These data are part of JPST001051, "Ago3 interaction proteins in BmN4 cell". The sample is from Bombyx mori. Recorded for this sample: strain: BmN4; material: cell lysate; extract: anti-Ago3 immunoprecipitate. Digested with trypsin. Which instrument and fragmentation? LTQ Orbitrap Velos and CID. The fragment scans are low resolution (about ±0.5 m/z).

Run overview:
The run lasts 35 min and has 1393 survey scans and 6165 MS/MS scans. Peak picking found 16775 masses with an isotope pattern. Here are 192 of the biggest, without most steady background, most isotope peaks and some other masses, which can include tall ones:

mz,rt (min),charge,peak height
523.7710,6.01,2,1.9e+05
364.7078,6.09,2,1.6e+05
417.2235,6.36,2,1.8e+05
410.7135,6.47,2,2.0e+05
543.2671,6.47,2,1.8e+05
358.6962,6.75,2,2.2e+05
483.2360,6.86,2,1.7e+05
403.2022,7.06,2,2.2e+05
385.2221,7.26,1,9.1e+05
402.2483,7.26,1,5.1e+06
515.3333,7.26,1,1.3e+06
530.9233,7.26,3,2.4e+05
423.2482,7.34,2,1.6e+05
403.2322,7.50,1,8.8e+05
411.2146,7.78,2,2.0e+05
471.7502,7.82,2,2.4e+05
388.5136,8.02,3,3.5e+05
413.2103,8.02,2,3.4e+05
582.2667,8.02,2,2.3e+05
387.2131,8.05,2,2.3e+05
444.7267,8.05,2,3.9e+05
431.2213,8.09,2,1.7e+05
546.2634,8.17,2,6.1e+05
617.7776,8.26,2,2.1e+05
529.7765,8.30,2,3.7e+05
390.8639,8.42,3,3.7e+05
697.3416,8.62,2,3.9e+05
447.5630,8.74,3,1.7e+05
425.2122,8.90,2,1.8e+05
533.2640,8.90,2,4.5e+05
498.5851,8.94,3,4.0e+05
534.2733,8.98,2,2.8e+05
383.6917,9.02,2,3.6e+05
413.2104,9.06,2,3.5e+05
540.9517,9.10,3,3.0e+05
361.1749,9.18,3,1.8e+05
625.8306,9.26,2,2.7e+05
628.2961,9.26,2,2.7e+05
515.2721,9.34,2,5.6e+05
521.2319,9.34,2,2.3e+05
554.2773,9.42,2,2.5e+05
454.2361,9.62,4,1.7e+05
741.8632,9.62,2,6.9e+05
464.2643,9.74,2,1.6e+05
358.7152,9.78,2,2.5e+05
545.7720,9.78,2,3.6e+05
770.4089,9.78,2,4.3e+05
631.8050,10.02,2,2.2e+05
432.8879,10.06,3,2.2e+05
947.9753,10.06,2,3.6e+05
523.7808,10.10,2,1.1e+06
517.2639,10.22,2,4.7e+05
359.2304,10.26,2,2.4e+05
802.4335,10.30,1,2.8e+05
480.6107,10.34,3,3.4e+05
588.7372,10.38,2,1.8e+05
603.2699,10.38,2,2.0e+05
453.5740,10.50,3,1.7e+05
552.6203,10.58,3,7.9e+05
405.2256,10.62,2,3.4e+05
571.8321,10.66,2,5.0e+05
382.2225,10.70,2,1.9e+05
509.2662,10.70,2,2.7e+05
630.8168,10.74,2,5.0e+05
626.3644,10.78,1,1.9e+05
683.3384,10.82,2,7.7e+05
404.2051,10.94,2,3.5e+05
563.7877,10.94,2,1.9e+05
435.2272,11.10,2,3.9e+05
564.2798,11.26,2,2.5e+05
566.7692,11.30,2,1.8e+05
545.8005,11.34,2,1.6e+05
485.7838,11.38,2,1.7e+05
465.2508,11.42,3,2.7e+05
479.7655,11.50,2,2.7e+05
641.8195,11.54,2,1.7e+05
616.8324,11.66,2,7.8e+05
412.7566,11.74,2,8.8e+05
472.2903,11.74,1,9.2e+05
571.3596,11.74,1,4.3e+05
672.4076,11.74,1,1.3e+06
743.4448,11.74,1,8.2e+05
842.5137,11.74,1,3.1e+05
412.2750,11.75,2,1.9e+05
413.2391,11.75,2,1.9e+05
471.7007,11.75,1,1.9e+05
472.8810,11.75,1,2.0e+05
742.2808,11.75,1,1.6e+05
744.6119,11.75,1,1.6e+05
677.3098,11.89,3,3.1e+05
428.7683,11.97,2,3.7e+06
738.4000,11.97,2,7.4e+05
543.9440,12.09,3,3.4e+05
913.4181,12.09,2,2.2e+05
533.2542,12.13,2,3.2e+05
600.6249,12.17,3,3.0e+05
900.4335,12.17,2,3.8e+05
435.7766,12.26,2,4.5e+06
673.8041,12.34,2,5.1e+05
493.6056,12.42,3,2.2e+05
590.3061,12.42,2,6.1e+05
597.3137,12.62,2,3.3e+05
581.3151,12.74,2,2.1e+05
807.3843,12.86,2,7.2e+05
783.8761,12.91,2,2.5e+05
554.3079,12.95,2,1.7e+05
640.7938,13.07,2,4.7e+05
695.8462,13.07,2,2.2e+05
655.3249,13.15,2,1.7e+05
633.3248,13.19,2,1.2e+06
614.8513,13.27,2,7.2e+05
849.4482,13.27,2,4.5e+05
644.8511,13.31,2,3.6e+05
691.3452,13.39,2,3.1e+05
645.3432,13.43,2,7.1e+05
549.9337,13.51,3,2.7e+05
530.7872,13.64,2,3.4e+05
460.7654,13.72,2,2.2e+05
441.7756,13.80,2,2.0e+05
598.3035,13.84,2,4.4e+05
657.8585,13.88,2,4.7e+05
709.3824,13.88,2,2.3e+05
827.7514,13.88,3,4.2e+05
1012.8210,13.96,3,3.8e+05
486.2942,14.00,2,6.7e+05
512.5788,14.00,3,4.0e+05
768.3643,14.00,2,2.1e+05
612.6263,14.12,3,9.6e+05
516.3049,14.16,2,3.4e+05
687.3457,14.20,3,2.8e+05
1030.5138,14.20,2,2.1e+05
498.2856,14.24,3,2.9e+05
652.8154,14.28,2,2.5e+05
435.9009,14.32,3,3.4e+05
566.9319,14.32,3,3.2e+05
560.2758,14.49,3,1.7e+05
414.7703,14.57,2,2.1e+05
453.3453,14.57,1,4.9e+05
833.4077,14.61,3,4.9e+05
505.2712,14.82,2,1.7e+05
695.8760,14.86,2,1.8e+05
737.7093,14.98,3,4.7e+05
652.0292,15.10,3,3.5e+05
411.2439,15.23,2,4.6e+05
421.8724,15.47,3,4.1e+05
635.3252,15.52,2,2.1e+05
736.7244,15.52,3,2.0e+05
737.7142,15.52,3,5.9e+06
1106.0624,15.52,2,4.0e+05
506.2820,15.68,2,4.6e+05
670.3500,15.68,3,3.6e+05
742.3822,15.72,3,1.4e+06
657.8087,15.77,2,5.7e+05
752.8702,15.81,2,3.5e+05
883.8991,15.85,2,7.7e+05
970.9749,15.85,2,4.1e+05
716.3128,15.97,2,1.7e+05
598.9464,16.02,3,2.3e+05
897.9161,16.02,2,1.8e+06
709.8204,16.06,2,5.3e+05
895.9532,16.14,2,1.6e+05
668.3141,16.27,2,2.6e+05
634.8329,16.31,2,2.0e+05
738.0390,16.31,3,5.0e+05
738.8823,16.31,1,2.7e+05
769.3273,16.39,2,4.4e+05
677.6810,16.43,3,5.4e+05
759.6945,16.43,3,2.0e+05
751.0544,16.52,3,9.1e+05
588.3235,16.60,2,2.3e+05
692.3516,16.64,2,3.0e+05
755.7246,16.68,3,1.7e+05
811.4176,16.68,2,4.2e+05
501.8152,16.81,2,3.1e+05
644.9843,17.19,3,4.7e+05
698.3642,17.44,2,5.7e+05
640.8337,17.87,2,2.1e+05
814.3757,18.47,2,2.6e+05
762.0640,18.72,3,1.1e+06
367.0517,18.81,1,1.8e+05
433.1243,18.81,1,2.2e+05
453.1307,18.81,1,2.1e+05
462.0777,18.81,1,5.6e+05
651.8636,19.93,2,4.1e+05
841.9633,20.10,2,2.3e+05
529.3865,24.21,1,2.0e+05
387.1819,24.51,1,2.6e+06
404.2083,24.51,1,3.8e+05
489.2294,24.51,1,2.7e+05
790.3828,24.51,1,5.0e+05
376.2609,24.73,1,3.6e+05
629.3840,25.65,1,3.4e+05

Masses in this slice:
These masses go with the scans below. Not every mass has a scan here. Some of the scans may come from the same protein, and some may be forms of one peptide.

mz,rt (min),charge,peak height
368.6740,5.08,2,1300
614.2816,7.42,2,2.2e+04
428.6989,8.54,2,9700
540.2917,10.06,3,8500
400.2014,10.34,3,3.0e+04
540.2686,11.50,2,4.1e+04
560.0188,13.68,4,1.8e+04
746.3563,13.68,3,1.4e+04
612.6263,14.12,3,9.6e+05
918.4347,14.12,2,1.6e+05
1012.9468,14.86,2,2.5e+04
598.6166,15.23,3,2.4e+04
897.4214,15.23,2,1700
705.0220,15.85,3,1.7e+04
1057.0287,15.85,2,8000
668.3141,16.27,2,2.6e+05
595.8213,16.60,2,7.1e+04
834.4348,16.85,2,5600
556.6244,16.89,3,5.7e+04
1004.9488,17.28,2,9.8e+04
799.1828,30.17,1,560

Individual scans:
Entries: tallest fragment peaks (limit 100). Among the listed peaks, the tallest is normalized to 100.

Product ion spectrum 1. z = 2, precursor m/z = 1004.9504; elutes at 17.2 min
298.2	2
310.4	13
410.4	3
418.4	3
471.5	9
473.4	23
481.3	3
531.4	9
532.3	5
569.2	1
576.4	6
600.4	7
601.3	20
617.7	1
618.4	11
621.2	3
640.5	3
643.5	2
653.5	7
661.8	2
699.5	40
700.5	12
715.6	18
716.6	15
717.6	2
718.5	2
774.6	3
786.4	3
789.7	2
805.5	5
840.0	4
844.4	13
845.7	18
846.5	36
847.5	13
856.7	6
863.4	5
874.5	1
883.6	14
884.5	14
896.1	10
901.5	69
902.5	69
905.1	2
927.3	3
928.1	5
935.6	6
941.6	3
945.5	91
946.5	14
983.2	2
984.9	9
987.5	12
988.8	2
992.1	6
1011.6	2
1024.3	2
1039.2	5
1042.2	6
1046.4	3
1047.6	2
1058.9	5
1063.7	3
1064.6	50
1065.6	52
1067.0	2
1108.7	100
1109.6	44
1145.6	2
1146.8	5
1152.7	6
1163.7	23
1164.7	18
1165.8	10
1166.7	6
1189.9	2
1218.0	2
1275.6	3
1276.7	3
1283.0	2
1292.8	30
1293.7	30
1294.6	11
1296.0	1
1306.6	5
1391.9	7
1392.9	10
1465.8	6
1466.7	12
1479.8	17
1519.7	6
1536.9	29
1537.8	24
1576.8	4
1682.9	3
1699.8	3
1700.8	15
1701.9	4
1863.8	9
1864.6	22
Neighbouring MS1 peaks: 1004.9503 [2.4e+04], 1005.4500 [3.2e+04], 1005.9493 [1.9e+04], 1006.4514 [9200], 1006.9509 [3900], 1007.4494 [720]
Suggested sequence: (+42.01)-MEDLSVEVYGENGAYYK
Confidence: secure
Peak annotations:
  310.4 y2
  418.4 b3
  473.4 y3
  531.4 b4
  600.4 b5-H2O
  601.3 y5
  618.4 b5
  699.5 b6-H2O
  700.5 b6-H2O isotope
  715.6 y6
  844.4 y7
  846.5 b7
  847.5 b7 isotope
  883.6 y8-H2O
  901.5 y8
  945.5 b8
  946.5 b8 isotope
  1064.6 y9
  1108.7 b9
  1109.6 b9 isotope
  1145.6 y10-H2O
  1163.7 y10
  1164.7 y10 isotope
  1275.6 y11-NH3
  1292.8 y11
  1293.7 y11 isotope
  1391.9 y12
  1465.8 b13
  1519.7 b14-NH3
  1536.9 b14
  1537.8 b14 isotope
  1682.9 b15-NH3
  1699.8 b15

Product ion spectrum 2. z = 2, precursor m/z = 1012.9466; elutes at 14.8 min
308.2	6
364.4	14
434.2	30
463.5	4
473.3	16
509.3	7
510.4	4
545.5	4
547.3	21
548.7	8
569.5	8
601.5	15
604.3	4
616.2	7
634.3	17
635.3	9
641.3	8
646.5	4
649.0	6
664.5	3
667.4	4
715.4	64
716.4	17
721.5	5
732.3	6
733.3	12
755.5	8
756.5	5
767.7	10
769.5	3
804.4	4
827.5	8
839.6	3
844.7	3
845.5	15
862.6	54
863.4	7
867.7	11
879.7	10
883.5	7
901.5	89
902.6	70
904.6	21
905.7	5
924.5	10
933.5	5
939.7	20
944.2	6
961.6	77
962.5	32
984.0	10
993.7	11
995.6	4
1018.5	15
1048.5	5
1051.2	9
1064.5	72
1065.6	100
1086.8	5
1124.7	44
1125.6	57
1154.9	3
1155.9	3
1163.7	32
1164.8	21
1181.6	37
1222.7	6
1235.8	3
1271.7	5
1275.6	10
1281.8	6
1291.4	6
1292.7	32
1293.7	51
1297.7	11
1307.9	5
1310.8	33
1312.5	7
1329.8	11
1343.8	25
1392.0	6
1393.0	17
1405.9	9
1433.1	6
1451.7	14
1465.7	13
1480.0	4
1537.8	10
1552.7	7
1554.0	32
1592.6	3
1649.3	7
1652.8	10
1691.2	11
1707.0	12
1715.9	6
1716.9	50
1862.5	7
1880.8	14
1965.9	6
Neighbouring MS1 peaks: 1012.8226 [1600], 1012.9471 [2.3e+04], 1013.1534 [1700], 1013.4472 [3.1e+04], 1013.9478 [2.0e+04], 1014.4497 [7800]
Against scan 1, the neutral mass is about 15.99 Da heavier. Shared peaks include that scan's y3, y5, y8, y9, y10 and y11. Moved by the same mass: scan 1's b3 to 434.2, b4 to 547.3, b5 to 634.3, b7 to 862.6, b8 to 961.6.
Suggested sequence: (+42.01)-M(+15.99)EDLSVEVYGENGAYYK
Confidence: secure
Peak annotations:
  434.2 b3
  473.3 y3
  547.3 b4
  601.5 y5
  616.2 b5-H2O
  634.3 b5
  635.3 b5 isotope
  715.4 y6 or b6-H2O
  827.5 y7-NH3
  862.6 b7
  863.4 b7 isotope
  883.5 y8-H2O
  901.5 y8
  933.5 a8
  961.6 b8
  962.5 b8 isotope
  1064.5 y9
  1124.7 b9
  1163.7 y10
  1164.8 y10 isotope
  1181.6 b10
  1275.6 y11-NH3
  1292.7 y11
  1310.8 b11
  1552.7 b14
  1707.0 y15
  1715.9 b15

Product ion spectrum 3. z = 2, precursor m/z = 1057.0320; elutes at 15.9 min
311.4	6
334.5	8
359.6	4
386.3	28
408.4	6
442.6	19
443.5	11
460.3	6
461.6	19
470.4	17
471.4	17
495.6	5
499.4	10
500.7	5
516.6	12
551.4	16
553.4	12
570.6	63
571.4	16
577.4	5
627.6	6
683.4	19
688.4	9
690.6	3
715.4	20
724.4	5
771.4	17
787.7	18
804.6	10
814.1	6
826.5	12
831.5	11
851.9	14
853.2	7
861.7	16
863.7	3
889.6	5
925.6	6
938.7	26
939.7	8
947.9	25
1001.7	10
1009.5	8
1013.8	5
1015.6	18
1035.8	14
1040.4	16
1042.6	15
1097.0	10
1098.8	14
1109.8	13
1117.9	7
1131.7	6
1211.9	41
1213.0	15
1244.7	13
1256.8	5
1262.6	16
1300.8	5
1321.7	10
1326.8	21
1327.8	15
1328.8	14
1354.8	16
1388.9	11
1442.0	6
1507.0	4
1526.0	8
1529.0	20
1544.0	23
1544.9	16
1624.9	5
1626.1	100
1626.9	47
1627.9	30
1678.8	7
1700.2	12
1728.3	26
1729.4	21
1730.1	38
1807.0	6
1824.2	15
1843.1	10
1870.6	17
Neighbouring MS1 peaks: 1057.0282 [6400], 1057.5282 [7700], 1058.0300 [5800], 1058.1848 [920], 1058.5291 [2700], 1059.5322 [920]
Suggested sequence: VGMVTPSDDLC(+57.02)SPAIAINPR
Confidence: secure
Peak annotations:
  359.6 a4
  386.3 y3
  460.3 a5
  470.4 b5-H2O
  499.4 y4
  570.6 y5
  571.4 y5 isotope
  683.4 y6
  787.7 b8
  851.9 y8
  938.7 y9
  939.7 y9 isotope
  1015.6 b10
  1098.8 y10
  1211.9 y11
  1213.0 y11 isotope
  1244.7 b12-H2O
  1262.6 b12
  1326.8 y12
  1327.8 y12 isotope
  1442.0 y13
  1526.0 b15-H2O
  1529.0 y14
  1544.0 b15
  1544.9 b15 isotope
  1626.1 y15
  1626.9 y15 isotope
  1728.3 b17
  1729.4 b17 isotope
  1824.2 b18-H2O

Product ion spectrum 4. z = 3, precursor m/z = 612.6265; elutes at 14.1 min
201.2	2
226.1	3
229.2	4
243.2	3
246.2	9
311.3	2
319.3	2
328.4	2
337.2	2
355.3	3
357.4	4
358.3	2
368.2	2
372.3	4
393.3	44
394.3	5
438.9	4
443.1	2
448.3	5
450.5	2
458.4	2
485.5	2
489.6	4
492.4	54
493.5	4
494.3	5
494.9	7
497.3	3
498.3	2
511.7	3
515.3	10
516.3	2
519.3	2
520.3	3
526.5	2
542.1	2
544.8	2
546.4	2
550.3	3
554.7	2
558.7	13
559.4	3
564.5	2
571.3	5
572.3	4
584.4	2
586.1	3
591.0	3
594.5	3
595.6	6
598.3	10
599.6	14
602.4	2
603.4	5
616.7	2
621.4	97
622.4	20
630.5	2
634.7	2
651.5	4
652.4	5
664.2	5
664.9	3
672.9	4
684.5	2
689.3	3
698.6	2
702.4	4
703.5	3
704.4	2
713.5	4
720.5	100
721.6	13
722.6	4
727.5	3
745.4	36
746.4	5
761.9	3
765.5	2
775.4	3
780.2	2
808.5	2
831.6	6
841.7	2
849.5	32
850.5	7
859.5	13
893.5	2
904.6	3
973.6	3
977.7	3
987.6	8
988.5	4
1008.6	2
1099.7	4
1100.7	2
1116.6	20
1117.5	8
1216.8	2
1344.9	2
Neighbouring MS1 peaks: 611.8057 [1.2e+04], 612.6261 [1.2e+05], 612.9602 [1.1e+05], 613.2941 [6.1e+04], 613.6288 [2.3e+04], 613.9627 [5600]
Suggested sequence: HTEFTENQEVEVFAR
Confidence: secure
Peak annotations:
  246.2 y2
  368.2 b3
  393.3 y3
  394.3 y3 isotope
  492.4 y4
  493.5 y4 isotope
  494.3 b8²⁺
  497.3 b4-H2O
  515.3 b4
  516.3 b4 isotope
  546.4 y9²⁺
  558.7 b9²⁺
  598.3 b5-H2O
  599.6 b10-H2O²⁺
  603.4 y5-H2O
  621.4 y5
  622.4 y5 isotope
  672.9 b11²⁺
  720.5 y6
  721.6 y6 isotope
  745.4 b6
  746.4 b6 isotope
  849.5 y7
  850.5 y7 isotope
  859.5 b7
  977.7 y8
  987.6 b8
  988.5 b8 isotope
  1116.6 b9
  1117.5 b9 isotope

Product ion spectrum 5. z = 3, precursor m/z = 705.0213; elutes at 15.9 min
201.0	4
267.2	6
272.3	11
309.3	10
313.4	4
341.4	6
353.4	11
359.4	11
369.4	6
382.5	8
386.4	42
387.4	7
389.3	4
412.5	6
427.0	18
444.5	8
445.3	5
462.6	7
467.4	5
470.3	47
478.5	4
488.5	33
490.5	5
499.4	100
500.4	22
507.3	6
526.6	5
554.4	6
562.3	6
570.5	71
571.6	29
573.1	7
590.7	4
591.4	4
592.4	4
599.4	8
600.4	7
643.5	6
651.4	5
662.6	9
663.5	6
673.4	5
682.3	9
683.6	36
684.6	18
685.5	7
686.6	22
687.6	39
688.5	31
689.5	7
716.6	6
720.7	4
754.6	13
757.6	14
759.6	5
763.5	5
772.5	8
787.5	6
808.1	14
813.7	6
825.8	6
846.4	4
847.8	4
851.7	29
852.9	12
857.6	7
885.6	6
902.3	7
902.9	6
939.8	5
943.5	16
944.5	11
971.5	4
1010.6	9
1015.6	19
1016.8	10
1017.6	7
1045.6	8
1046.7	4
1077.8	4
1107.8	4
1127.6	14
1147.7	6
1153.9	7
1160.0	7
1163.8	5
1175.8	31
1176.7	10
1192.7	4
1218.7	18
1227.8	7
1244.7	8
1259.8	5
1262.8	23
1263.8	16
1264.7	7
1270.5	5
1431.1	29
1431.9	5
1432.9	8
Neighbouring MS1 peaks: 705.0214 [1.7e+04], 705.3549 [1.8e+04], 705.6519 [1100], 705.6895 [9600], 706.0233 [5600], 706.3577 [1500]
Same neutral mass as scan 3, in a different charge state and at about the same time. Recurring here: scan 3's b8, b10, b12, y3, y4, y5, y6 and y8.
Suggested sequence: VGMVTPSDDLC(+57.02)SPAIAINPR
Confidence: secure
Peak annotations:
  272.3 y2
  359.4 a4
  386.4 y3
  470.3 y9²⁺
  488.5 b5
  499.4 y4
  500.4 y4 isotope
  570.5 y5
  571.6 y5 isotope
  683.6 y6
  684.6 y6 isotope
  754.6 y7
  772.5 b15²⁺
  787.5 b8
  808.1 b16²⁺
  813.7 y15²⁺
  851.7 y8
  1015.6 b10
  1016.8 b10 isotope
  1175.8 b11
  1176.7 b11 isotope
  1244.7 b12-H2O
  1262.8 b12
  1263.8 b12 isotope

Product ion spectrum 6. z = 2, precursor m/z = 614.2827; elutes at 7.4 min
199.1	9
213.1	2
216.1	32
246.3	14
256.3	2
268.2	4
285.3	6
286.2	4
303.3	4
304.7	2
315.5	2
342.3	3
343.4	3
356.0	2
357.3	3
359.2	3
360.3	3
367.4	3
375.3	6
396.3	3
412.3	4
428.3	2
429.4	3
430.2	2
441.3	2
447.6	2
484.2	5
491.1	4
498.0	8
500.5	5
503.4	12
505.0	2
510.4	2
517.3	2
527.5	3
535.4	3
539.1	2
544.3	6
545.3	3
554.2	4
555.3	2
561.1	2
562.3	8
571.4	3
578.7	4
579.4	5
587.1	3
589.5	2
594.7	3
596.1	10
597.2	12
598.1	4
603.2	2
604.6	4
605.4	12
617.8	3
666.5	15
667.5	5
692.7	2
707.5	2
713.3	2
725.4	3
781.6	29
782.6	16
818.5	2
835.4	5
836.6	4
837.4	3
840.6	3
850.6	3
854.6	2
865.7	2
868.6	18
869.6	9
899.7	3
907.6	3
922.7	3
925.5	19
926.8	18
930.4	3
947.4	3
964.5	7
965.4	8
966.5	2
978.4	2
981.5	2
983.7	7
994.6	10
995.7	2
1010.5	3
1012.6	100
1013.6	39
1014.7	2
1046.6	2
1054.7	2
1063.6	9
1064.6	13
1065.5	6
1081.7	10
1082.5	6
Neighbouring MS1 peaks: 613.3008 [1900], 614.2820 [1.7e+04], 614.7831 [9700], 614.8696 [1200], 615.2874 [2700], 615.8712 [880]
Suggested sequence: TNSGSDYQEVK
Confidence: secure
Peak annotations:
  199.1 b2-NH3
  216.1 b2
  246.3 y2
  285.3 b3-H2O
  303.3 b3
  342.3 b4-H2O
  357.3 y3-H2O
  360.3 b4
  375.3 y3
  429.4 b5-H2O
  498.0 y9-H2O²⁺
  503.4 y4
  544.3 b6-H2O
  562.3 b6
  605.4 precursor-H2O²⁺
  666.5 y5
  667.5 y5 isotope
  725.4 b7
  781.6 y6
  782.6 y6 isotope
  835.4 b8-H2O
  850.6 y7-H2O
  868.6 y7
  869.6 y7 isotope
  907.6 y8-H2O
  925.5 y8
  964.5 b9-H2O
  965.4 b9-NH3
  966.5 b9-NH3 isotope
  994.6 y9-H2O
  995.7 y9-H2O isotope
  1012.6 y9
  1013.6 y9 isotope
  1063.6 b10-H2O
  1064.6 b10-NH3
  1065.5 b10-NH3 isotope
  1081.7 b10
  1082.5 b10 isotope

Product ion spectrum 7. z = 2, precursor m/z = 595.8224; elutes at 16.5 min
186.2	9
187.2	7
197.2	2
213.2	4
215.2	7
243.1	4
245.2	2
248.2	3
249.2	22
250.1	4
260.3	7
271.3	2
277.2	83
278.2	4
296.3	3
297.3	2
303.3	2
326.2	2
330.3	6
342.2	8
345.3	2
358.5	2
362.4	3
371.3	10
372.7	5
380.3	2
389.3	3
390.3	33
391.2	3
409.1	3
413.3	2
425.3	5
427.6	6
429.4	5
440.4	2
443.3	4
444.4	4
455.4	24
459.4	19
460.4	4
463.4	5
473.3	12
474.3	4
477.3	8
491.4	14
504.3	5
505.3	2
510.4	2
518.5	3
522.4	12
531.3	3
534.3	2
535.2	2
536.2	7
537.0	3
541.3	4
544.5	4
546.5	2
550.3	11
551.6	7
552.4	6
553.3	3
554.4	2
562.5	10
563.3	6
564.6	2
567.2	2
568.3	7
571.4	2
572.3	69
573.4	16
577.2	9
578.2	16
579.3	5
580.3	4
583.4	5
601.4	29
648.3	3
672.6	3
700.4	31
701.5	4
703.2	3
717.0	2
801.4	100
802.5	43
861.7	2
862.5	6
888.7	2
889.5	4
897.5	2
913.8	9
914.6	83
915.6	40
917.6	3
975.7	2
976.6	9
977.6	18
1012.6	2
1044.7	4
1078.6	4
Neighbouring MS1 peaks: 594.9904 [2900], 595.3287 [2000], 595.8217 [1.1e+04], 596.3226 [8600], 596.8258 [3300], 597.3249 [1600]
Suggested sequence: FEITVPDELK
Confidence: secure
Peak annotations:
  249.2 a2
  260.3 y2
  277.2 b2
  371.3 y3-H2O
  389.3 y3
  390.3 b3
  391.2 b3 isotope
  463.4 a4
  473.3 b4-H2O
  474.3 b4-H2O isotope
  491.4 b4
  504.3 y4
  522.4 y9²⁺
  572.3 b5-H2O
  573.4 b5-H2O isotope
  583.4 y5-H2O
  601.4 y5
  700.4 y6
  701.5 y6 isotope
  801.4 y7
  914.6 y8
  915.6 y8 isotope
  1044.7 b9

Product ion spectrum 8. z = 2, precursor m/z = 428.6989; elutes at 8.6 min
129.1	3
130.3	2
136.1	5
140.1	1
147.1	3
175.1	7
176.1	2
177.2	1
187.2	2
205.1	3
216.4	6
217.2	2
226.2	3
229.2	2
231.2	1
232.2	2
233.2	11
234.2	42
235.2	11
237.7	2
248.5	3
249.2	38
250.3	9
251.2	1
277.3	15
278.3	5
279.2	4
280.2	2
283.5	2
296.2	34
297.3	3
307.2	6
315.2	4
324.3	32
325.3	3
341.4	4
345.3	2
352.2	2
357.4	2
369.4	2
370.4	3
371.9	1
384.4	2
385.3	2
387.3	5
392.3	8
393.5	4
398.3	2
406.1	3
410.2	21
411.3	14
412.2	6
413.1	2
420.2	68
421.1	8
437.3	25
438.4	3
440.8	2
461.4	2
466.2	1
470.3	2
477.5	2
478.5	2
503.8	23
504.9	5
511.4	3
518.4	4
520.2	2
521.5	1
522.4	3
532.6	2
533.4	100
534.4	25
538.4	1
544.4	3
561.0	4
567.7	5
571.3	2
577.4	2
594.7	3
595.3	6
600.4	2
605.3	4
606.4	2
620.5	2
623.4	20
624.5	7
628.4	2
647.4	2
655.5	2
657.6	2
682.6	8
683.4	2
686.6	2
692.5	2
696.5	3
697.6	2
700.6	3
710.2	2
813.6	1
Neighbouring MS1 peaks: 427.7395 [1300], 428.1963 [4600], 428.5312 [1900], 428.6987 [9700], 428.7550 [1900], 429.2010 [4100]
Suggested sequence: C(+57.02)YLGESK
Confidence: probable
Peak annotations:
  136.1 Imm-Y
  147.1 y1
  234.2 y2
  296.2 a2
  324.3 b2
  345.3 y3-H2O
  437.3 b3
  438.4 b3 isotope
  533.4 y5
  534.4 y5 isotope
  605.3 b5-H2O
  623.4 b5
  624.5 b5 isotope
  696.5 y6
  697.6 y6 isotope

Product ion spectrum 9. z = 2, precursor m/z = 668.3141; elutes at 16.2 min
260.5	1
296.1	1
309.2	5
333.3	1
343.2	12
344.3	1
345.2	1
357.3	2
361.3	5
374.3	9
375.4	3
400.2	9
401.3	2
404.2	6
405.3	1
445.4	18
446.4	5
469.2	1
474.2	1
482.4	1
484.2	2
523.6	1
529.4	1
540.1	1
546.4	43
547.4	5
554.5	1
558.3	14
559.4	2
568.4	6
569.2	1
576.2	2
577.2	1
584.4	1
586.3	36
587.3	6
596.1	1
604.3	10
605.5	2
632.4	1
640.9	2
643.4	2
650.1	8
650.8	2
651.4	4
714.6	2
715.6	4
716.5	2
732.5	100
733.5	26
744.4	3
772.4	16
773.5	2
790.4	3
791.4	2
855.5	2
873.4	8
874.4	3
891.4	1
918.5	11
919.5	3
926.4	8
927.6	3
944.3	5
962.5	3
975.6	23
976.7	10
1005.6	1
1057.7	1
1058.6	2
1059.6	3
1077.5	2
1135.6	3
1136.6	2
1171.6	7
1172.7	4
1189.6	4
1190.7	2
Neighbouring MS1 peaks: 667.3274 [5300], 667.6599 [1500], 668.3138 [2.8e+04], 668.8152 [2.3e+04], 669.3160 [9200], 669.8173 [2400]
Suggested sequence: EAC(+57.02)GWWTANIK
Confidence: secure
Peak annotations:
  343.2 b3-H2O
  361.3 b3
  374.3 y3
  375.4 y3 isotope
  400.2 b4-H2O
  401.3 b4-H2O isotope
  445.4 y4
  446.4 y4 isotope
  546.4 y5
  547.4 y5 isotope
  568.4 y9²⁺
  586.3 b5-H2O
  587.3 b5-H2O isotope
  604.3 b5
  605.5 b5 isotope
  732.5 y6
  733.5 y6 isotope
  772.4 b6-H2O
  773.5 b6-H2O isotope
  790.4 b6
  791.4 b6 isotope
  873.4 b7-H2O
  918.5 y7
  919.5 y7 isotope
  962.5 b8
  975.6 y8
  976.7 y8 isotope
  1135.6 y9
  1136.6 y9 isotope
  1171.6 b10-H2O
  1189.6 b10
  1190.7 b10 isotope

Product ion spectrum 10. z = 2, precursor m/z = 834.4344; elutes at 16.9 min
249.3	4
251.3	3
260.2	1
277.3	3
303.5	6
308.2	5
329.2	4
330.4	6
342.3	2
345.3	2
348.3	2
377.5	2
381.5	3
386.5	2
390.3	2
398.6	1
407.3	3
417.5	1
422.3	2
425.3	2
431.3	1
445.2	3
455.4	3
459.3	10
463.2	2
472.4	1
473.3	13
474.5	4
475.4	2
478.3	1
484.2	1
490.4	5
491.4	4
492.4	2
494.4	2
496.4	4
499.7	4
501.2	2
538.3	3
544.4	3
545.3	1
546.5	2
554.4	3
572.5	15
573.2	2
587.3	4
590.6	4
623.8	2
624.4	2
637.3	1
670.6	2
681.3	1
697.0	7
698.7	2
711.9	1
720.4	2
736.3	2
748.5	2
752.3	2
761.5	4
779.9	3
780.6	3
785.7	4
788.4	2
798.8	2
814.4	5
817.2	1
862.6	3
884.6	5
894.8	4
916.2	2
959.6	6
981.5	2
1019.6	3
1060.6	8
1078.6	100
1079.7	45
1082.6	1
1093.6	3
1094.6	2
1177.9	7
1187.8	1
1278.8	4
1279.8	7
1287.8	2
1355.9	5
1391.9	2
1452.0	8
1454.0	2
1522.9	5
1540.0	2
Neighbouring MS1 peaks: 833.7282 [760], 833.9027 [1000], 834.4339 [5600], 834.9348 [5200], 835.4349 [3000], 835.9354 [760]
Relative to scan 7, this peptide measures about 477.22 Da heavier. Recurring here: that scan's b2. Moved by the same mass: that scan's y4 to 981.5 (y8 here), y5 to 1078.6 (y9 here), y6 to 1177.9 (y10 here), y7 to 1278.8 (y11 here), y8 to 1391.9 (y12 here).
Suggested sequence: FEITVPDELKDYAK
Confidence: secure
Peak annotations:
  249.3 a2
  277.3 b2
  381.5 y3
  473.3 b4-H2O
  474.5 b4-H2O isotope
  496.4 y4
  572.5 b5-H2O
  590.6 b5
  624.4 y5
  981.5 y8
  1060.6 y9-H2O
  1078.6 y9
  1079.7 y9 isotope
  1177.9 y10
  1278.8 y11
  1287.8 b11
  1391.9 y12

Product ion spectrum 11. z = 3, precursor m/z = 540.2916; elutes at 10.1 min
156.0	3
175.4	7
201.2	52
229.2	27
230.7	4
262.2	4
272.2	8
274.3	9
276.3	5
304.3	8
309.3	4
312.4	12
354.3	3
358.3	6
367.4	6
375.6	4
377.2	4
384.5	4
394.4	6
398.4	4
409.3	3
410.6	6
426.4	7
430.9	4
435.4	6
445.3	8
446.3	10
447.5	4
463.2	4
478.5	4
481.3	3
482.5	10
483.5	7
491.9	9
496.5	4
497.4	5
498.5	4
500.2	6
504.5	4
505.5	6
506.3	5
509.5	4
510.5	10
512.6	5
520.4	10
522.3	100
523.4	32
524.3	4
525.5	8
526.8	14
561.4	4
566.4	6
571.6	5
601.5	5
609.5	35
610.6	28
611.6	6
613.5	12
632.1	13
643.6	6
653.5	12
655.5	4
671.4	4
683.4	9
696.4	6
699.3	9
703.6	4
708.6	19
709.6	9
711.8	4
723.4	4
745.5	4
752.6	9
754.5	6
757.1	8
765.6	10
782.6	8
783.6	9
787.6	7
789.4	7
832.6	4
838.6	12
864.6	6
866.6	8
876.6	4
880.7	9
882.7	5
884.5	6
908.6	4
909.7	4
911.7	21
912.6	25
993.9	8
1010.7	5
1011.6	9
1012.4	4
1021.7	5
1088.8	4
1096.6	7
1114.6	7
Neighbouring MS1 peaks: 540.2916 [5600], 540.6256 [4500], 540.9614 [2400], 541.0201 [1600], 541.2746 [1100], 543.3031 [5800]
Suggested sequence: DIEKPQAEVSPIHR
Confidence: secure
Peak annotations:
  175.4 y1
  201.2 a2
  229.2 b2
  312.4 y2
  358.3 b3
  482.5 b13³⁺
  522.3 y4
  523.4 y4 isotope
  609.5 y5
  708.6 y6
  709.6 y6 isotope
  752.6 y13²⁺
  782.6 b7
  908.6 y8
  911.7 b8
  1010.7 b9

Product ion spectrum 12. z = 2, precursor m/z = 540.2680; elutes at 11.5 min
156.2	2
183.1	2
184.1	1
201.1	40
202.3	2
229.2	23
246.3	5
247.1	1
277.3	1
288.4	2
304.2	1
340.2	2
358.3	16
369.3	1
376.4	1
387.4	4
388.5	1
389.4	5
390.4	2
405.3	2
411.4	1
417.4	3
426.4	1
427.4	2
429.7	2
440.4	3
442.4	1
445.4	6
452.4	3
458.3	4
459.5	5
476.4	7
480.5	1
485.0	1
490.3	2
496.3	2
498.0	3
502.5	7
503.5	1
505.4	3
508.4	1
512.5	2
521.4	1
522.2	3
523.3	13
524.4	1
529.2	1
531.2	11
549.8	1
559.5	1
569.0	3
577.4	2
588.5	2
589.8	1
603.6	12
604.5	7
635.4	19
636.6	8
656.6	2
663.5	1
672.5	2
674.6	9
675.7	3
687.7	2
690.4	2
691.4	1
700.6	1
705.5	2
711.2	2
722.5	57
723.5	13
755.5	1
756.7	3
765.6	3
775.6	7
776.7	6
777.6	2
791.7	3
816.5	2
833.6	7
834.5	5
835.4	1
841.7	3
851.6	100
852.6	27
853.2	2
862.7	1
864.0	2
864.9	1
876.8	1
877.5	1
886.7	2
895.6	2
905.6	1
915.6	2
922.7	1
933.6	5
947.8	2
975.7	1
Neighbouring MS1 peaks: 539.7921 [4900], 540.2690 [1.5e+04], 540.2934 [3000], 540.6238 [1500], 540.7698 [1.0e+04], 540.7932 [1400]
Suggested sequence: DIESPYEVK
Confidence: secure
Peak annotations:
  201.1 a2
  229.2 b2
  246.3 y2
  340.2 b3-H2O
  358.3 b3
  445.4 b4
  531.2 precursor-H2O²⁺
  635.4 y5
  636.6 y5 isotope
  722.5 y6
  723.5 y6 isotope
  816.5 b7-H2O
  833.6 y7-H2O
  851.6 y7
  852.6 y7 isotope
  933.6 b8

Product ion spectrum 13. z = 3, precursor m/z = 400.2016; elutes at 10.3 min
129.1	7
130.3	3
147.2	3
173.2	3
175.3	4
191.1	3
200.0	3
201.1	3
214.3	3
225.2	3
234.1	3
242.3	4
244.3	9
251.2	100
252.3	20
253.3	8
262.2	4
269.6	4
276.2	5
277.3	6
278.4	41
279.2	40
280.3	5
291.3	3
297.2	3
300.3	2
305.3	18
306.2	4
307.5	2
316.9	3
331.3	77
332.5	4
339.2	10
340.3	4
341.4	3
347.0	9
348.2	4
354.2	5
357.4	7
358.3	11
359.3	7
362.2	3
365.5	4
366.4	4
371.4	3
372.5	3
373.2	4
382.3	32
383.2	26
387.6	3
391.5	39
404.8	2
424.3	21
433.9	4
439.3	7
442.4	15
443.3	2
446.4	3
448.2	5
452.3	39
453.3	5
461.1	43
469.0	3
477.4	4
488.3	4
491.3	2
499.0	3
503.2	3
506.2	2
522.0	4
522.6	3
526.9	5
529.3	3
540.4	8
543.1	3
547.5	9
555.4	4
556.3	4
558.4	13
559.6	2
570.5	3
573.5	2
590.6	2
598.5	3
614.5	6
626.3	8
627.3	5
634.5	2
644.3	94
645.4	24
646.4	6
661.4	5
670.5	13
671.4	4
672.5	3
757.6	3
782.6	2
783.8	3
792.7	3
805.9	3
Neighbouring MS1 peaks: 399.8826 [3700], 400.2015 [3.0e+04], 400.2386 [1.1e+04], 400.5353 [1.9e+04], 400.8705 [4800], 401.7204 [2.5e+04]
Suggested sequence: DYLHDIHSAK
Confidence: secure
Peak annotations:
  147.2 y1
  251.2 a2
  278.4 y5²⁺
  305.3 y3
  424.3 y4-H2O
  442.4 y4
  443.3 y4 isotope
  461.1 y8²⁺
  529.3 b4
  555.4 y5
  644.3 b5
  645.4 b5 isotope
  670.5 y6
  671.4 y6 isotope

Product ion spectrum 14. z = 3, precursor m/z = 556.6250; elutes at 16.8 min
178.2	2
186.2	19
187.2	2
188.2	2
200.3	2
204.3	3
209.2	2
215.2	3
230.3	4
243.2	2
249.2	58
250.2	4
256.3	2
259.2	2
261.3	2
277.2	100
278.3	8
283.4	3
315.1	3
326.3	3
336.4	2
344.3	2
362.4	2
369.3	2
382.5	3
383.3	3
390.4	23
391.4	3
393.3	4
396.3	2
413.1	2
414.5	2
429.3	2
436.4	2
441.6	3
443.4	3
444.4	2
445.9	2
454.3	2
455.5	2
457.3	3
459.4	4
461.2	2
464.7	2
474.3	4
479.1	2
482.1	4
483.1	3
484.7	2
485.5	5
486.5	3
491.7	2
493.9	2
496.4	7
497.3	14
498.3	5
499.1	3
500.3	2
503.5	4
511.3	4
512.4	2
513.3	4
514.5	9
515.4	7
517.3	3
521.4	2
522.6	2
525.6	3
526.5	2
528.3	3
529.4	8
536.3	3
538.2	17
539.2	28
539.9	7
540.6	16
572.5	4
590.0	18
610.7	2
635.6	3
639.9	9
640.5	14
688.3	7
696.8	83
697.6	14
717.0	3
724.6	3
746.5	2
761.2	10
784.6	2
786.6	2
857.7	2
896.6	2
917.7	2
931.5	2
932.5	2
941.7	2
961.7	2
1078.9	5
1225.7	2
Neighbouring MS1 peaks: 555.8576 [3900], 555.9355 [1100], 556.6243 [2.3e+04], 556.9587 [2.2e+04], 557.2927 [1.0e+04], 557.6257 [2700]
Relative to scan 7, the neutral mass is about 477.22 Da heavier. Recurring here: that scan's b2 and b3. Moved by the same mass, divided by the ion's charge: scan 7's y9²⁺ to 761.2 (y13²⁺ here).
Suggested sequence: FEITVPDELKDYAK
Confidence: secure
Peak annotations:
  249.2 a2
  277.2 b2
  362.4 a3
  390.4 b3
  391.4 b3 isotope
  496.4 y4
  539.9 y9²⁺
  572.5 b5-H2O
  639.9 y11²⁺
  696.8 y12²⁺
  761.2 y13²⁺
  931.5 b8

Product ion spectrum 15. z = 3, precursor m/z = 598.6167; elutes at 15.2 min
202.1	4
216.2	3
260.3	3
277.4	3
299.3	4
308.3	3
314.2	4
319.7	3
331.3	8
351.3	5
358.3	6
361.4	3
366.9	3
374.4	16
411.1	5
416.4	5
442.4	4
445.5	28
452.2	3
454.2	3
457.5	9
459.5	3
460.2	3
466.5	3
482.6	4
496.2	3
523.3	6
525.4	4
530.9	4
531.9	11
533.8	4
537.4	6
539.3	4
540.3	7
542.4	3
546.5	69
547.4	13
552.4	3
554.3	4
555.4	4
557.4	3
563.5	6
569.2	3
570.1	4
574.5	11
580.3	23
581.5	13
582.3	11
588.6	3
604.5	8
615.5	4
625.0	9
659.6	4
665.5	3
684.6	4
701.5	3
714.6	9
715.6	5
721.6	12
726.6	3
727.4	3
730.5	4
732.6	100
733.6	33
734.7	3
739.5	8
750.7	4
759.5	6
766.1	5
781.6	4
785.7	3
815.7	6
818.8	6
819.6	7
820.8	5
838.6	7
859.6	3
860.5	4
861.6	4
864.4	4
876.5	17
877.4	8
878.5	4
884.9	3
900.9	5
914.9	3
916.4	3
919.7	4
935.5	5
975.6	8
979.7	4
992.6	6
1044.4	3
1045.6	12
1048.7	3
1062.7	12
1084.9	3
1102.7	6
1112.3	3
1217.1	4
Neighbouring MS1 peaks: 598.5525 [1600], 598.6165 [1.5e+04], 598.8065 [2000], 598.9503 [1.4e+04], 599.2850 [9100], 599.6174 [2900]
Compared with scan 9, the neutral mass is about 458.21 Da heavier. Shared peaks include that scan's y3, y4, y5, y6 and y8. Moved by the same mass: scan 9's b5 to 1062.7 (b9 here).
Suggested sequence: SNEKEAC(+57.02)GWWTANIK
Confidence: secure
Peak annotations:
  260.3 y2
  331.3 b3
  374.4 y3
  445.5 y4
  531.9 b9²⁺ or y13³⁺
  546.5 y5
  547.4 y5 isotope
  625.0 b10²⁺
  714.6 y6-H2O
  732.6 y6
  733.6 y6 isotope
  876.5 b8
  877.4 b8 isotope
  975.6 y8
  1045.6 b9-NH3
  1062.7 b9

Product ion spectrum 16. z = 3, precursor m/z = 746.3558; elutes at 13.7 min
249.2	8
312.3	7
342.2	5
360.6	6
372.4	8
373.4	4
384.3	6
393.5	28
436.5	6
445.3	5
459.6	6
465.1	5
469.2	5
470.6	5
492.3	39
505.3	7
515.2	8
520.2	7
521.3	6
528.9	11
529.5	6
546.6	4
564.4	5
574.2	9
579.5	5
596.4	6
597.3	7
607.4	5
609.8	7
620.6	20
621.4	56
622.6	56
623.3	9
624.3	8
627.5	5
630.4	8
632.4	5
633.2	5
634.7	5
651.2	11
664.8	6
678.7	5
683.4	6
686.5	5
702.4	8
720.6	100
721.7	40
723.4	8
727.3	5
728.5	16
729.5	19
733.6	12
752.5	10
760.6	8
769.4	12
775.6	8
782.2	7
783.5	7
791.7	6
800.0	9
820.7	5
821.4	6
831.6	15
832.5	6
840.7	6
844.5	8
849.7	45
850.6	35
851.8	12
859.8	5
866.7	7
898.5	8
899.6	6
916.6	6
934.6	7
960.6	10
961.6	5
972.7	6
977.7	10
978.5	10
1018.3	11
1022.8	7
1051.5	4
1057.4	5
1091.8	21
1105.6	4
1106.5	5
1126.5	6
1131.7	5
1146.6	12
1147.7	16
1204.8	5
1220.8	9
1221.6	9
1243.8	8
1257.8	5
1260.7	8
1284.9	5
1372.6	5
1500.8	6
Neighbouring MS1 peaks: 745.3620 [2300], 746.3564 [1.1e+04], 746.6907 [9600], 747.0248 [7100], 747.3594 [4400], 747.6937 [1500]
Compared with scan 4, this peptide measures about 401.19 Da heavier. Recurring here: scan 4's y3, y4, y5, y6, y7, y8 and y9²⁺. Shifted by that mass: scan 4's b3 to 769.4 (b7 here), b4 to 916.6 (b8 here), b6 to 1146.6 (b10 here), b7 to 1260.7 (b11 here).
Suggested sequence: DTGKHTEFTENQEVEVFAR
Confidence: secure
Peak annotations:
  384.3 b4-H2O
  393.5 y3
  492.3 y4
  546.6 y9²⁺
  574.2 b10²⁺
  621.4 y5
  623.3 b6-NH3
  720.6 y6
  721.7 y6 isotope
  752.5 b7-NH3
  769.4 b7
  831.6 y7-H2O
  832.5 y7-H2O isotope
  849.7 y7
  916.6 b8
  960.6 y8-NH3
  961.6 y8-NH3 isotope
  977.7 y8
  1091.8 y9
  1146.6 b10
  1220.8 y10
  1260.7 b11

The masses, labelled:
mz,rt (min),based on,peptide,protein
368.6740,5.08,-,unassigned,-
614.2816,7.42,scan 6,TNSGSDYQEVK,GYF domain-containing protein (A0A8R2LXI1)
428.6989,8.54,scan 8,C(+57.02)YLGESK,GYF domain-containing protein (A0A8R2LXI1)
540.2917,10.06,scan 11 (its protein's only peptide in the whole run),DIEKPQAEVSPIHR,RpS20 (rests on one peptide)
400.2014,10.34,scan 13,DYLHDIHSAK,Agenet-like domain-containing protein (A0A8R2LVM1)
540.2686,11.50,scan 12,DIESPYEVK,GYF domain-containing protein (A0A8R2LXI1)
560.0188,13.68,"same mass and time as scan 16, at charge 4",DTGKHTEFTENQEVEVFAR,Agenet-like domain-containing protein (A0A8R2LVM1)
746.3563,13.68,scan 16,DTGKHTEFTENQEVEVFAR,Agenet-like domain-containing protein (A0A8R2LVM1)
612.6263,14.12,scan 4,HTEFTENQEVEVFAR,Agenet-like domain-containing protein (A0A8R2LVM1)
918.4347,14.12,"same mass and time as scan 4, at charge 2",HTEFTENQEVEVFAR,Agenet-like domain-containing protein (A0A8R2LVM1)
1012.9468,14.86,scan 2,(+42.01)-M(+15.99)EDLSVEVYGENGAYYK,Agenet-like domain-containing protein (A0A8R2LVM1)
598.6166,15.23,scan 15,SNEKEAC(+57.02)GWWTANIK,Agenet-like domain-containing protein (A0A8R2LVM1)
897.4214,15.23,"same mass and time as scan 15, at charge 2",SNEKEAC(+57.02)GWWTANIK,Agenet-like domain-containing protein (A0A8R2LVM1)
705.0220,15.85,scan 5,VGMVTPSDDLC(+57.02)SPAIAINPR,GYF domain-containing protein (A0A8R2LXI1)
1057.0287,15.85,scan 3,VGMVTPSDDLC(+57.02)SPAIAINPR,GYF domain-containing protein (A0A8R2LXI1)
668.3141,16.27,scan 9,EAC(+57.02)GWWTANIK,Agenet-like domain-containing protein (A0A8R2LVM1)
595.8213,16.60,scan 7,FEITVPDELK,Agenet-like domain-containing protein (A0A8R2LVM1)
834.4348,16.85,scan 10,FEITVPDELKDYAK,a variant or close relative of Agenet-like domain-containing protein (A0A8R2LVM1)
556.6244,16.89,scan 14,FEITVPDELKDYAK,a variant or close relative of Agenet-like domain-containing protein (A0A8R2LVM1)
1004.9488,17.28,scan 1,(+42.01)-MEDLSVEVYGENGAYYK,Agenet-like domain-containing protein (A0A8R2LVM1)
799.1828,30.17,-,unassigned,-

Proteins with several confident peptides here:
- Scans 1, 2, 4, 7, 9, 10, 13, 14, 15 and 16: 8 peptides of Agenet-like domain-containing protein (A0A8R2LVM1) or of its close relatives.
- Scans 3, 5, 6, 8 and 12: 4 peptides of GYF domain-containing protein (A0A8R2LXI1). These scans cover residues 1406-1414, 1419-1425 and 1444-1474 of its 1512 residues.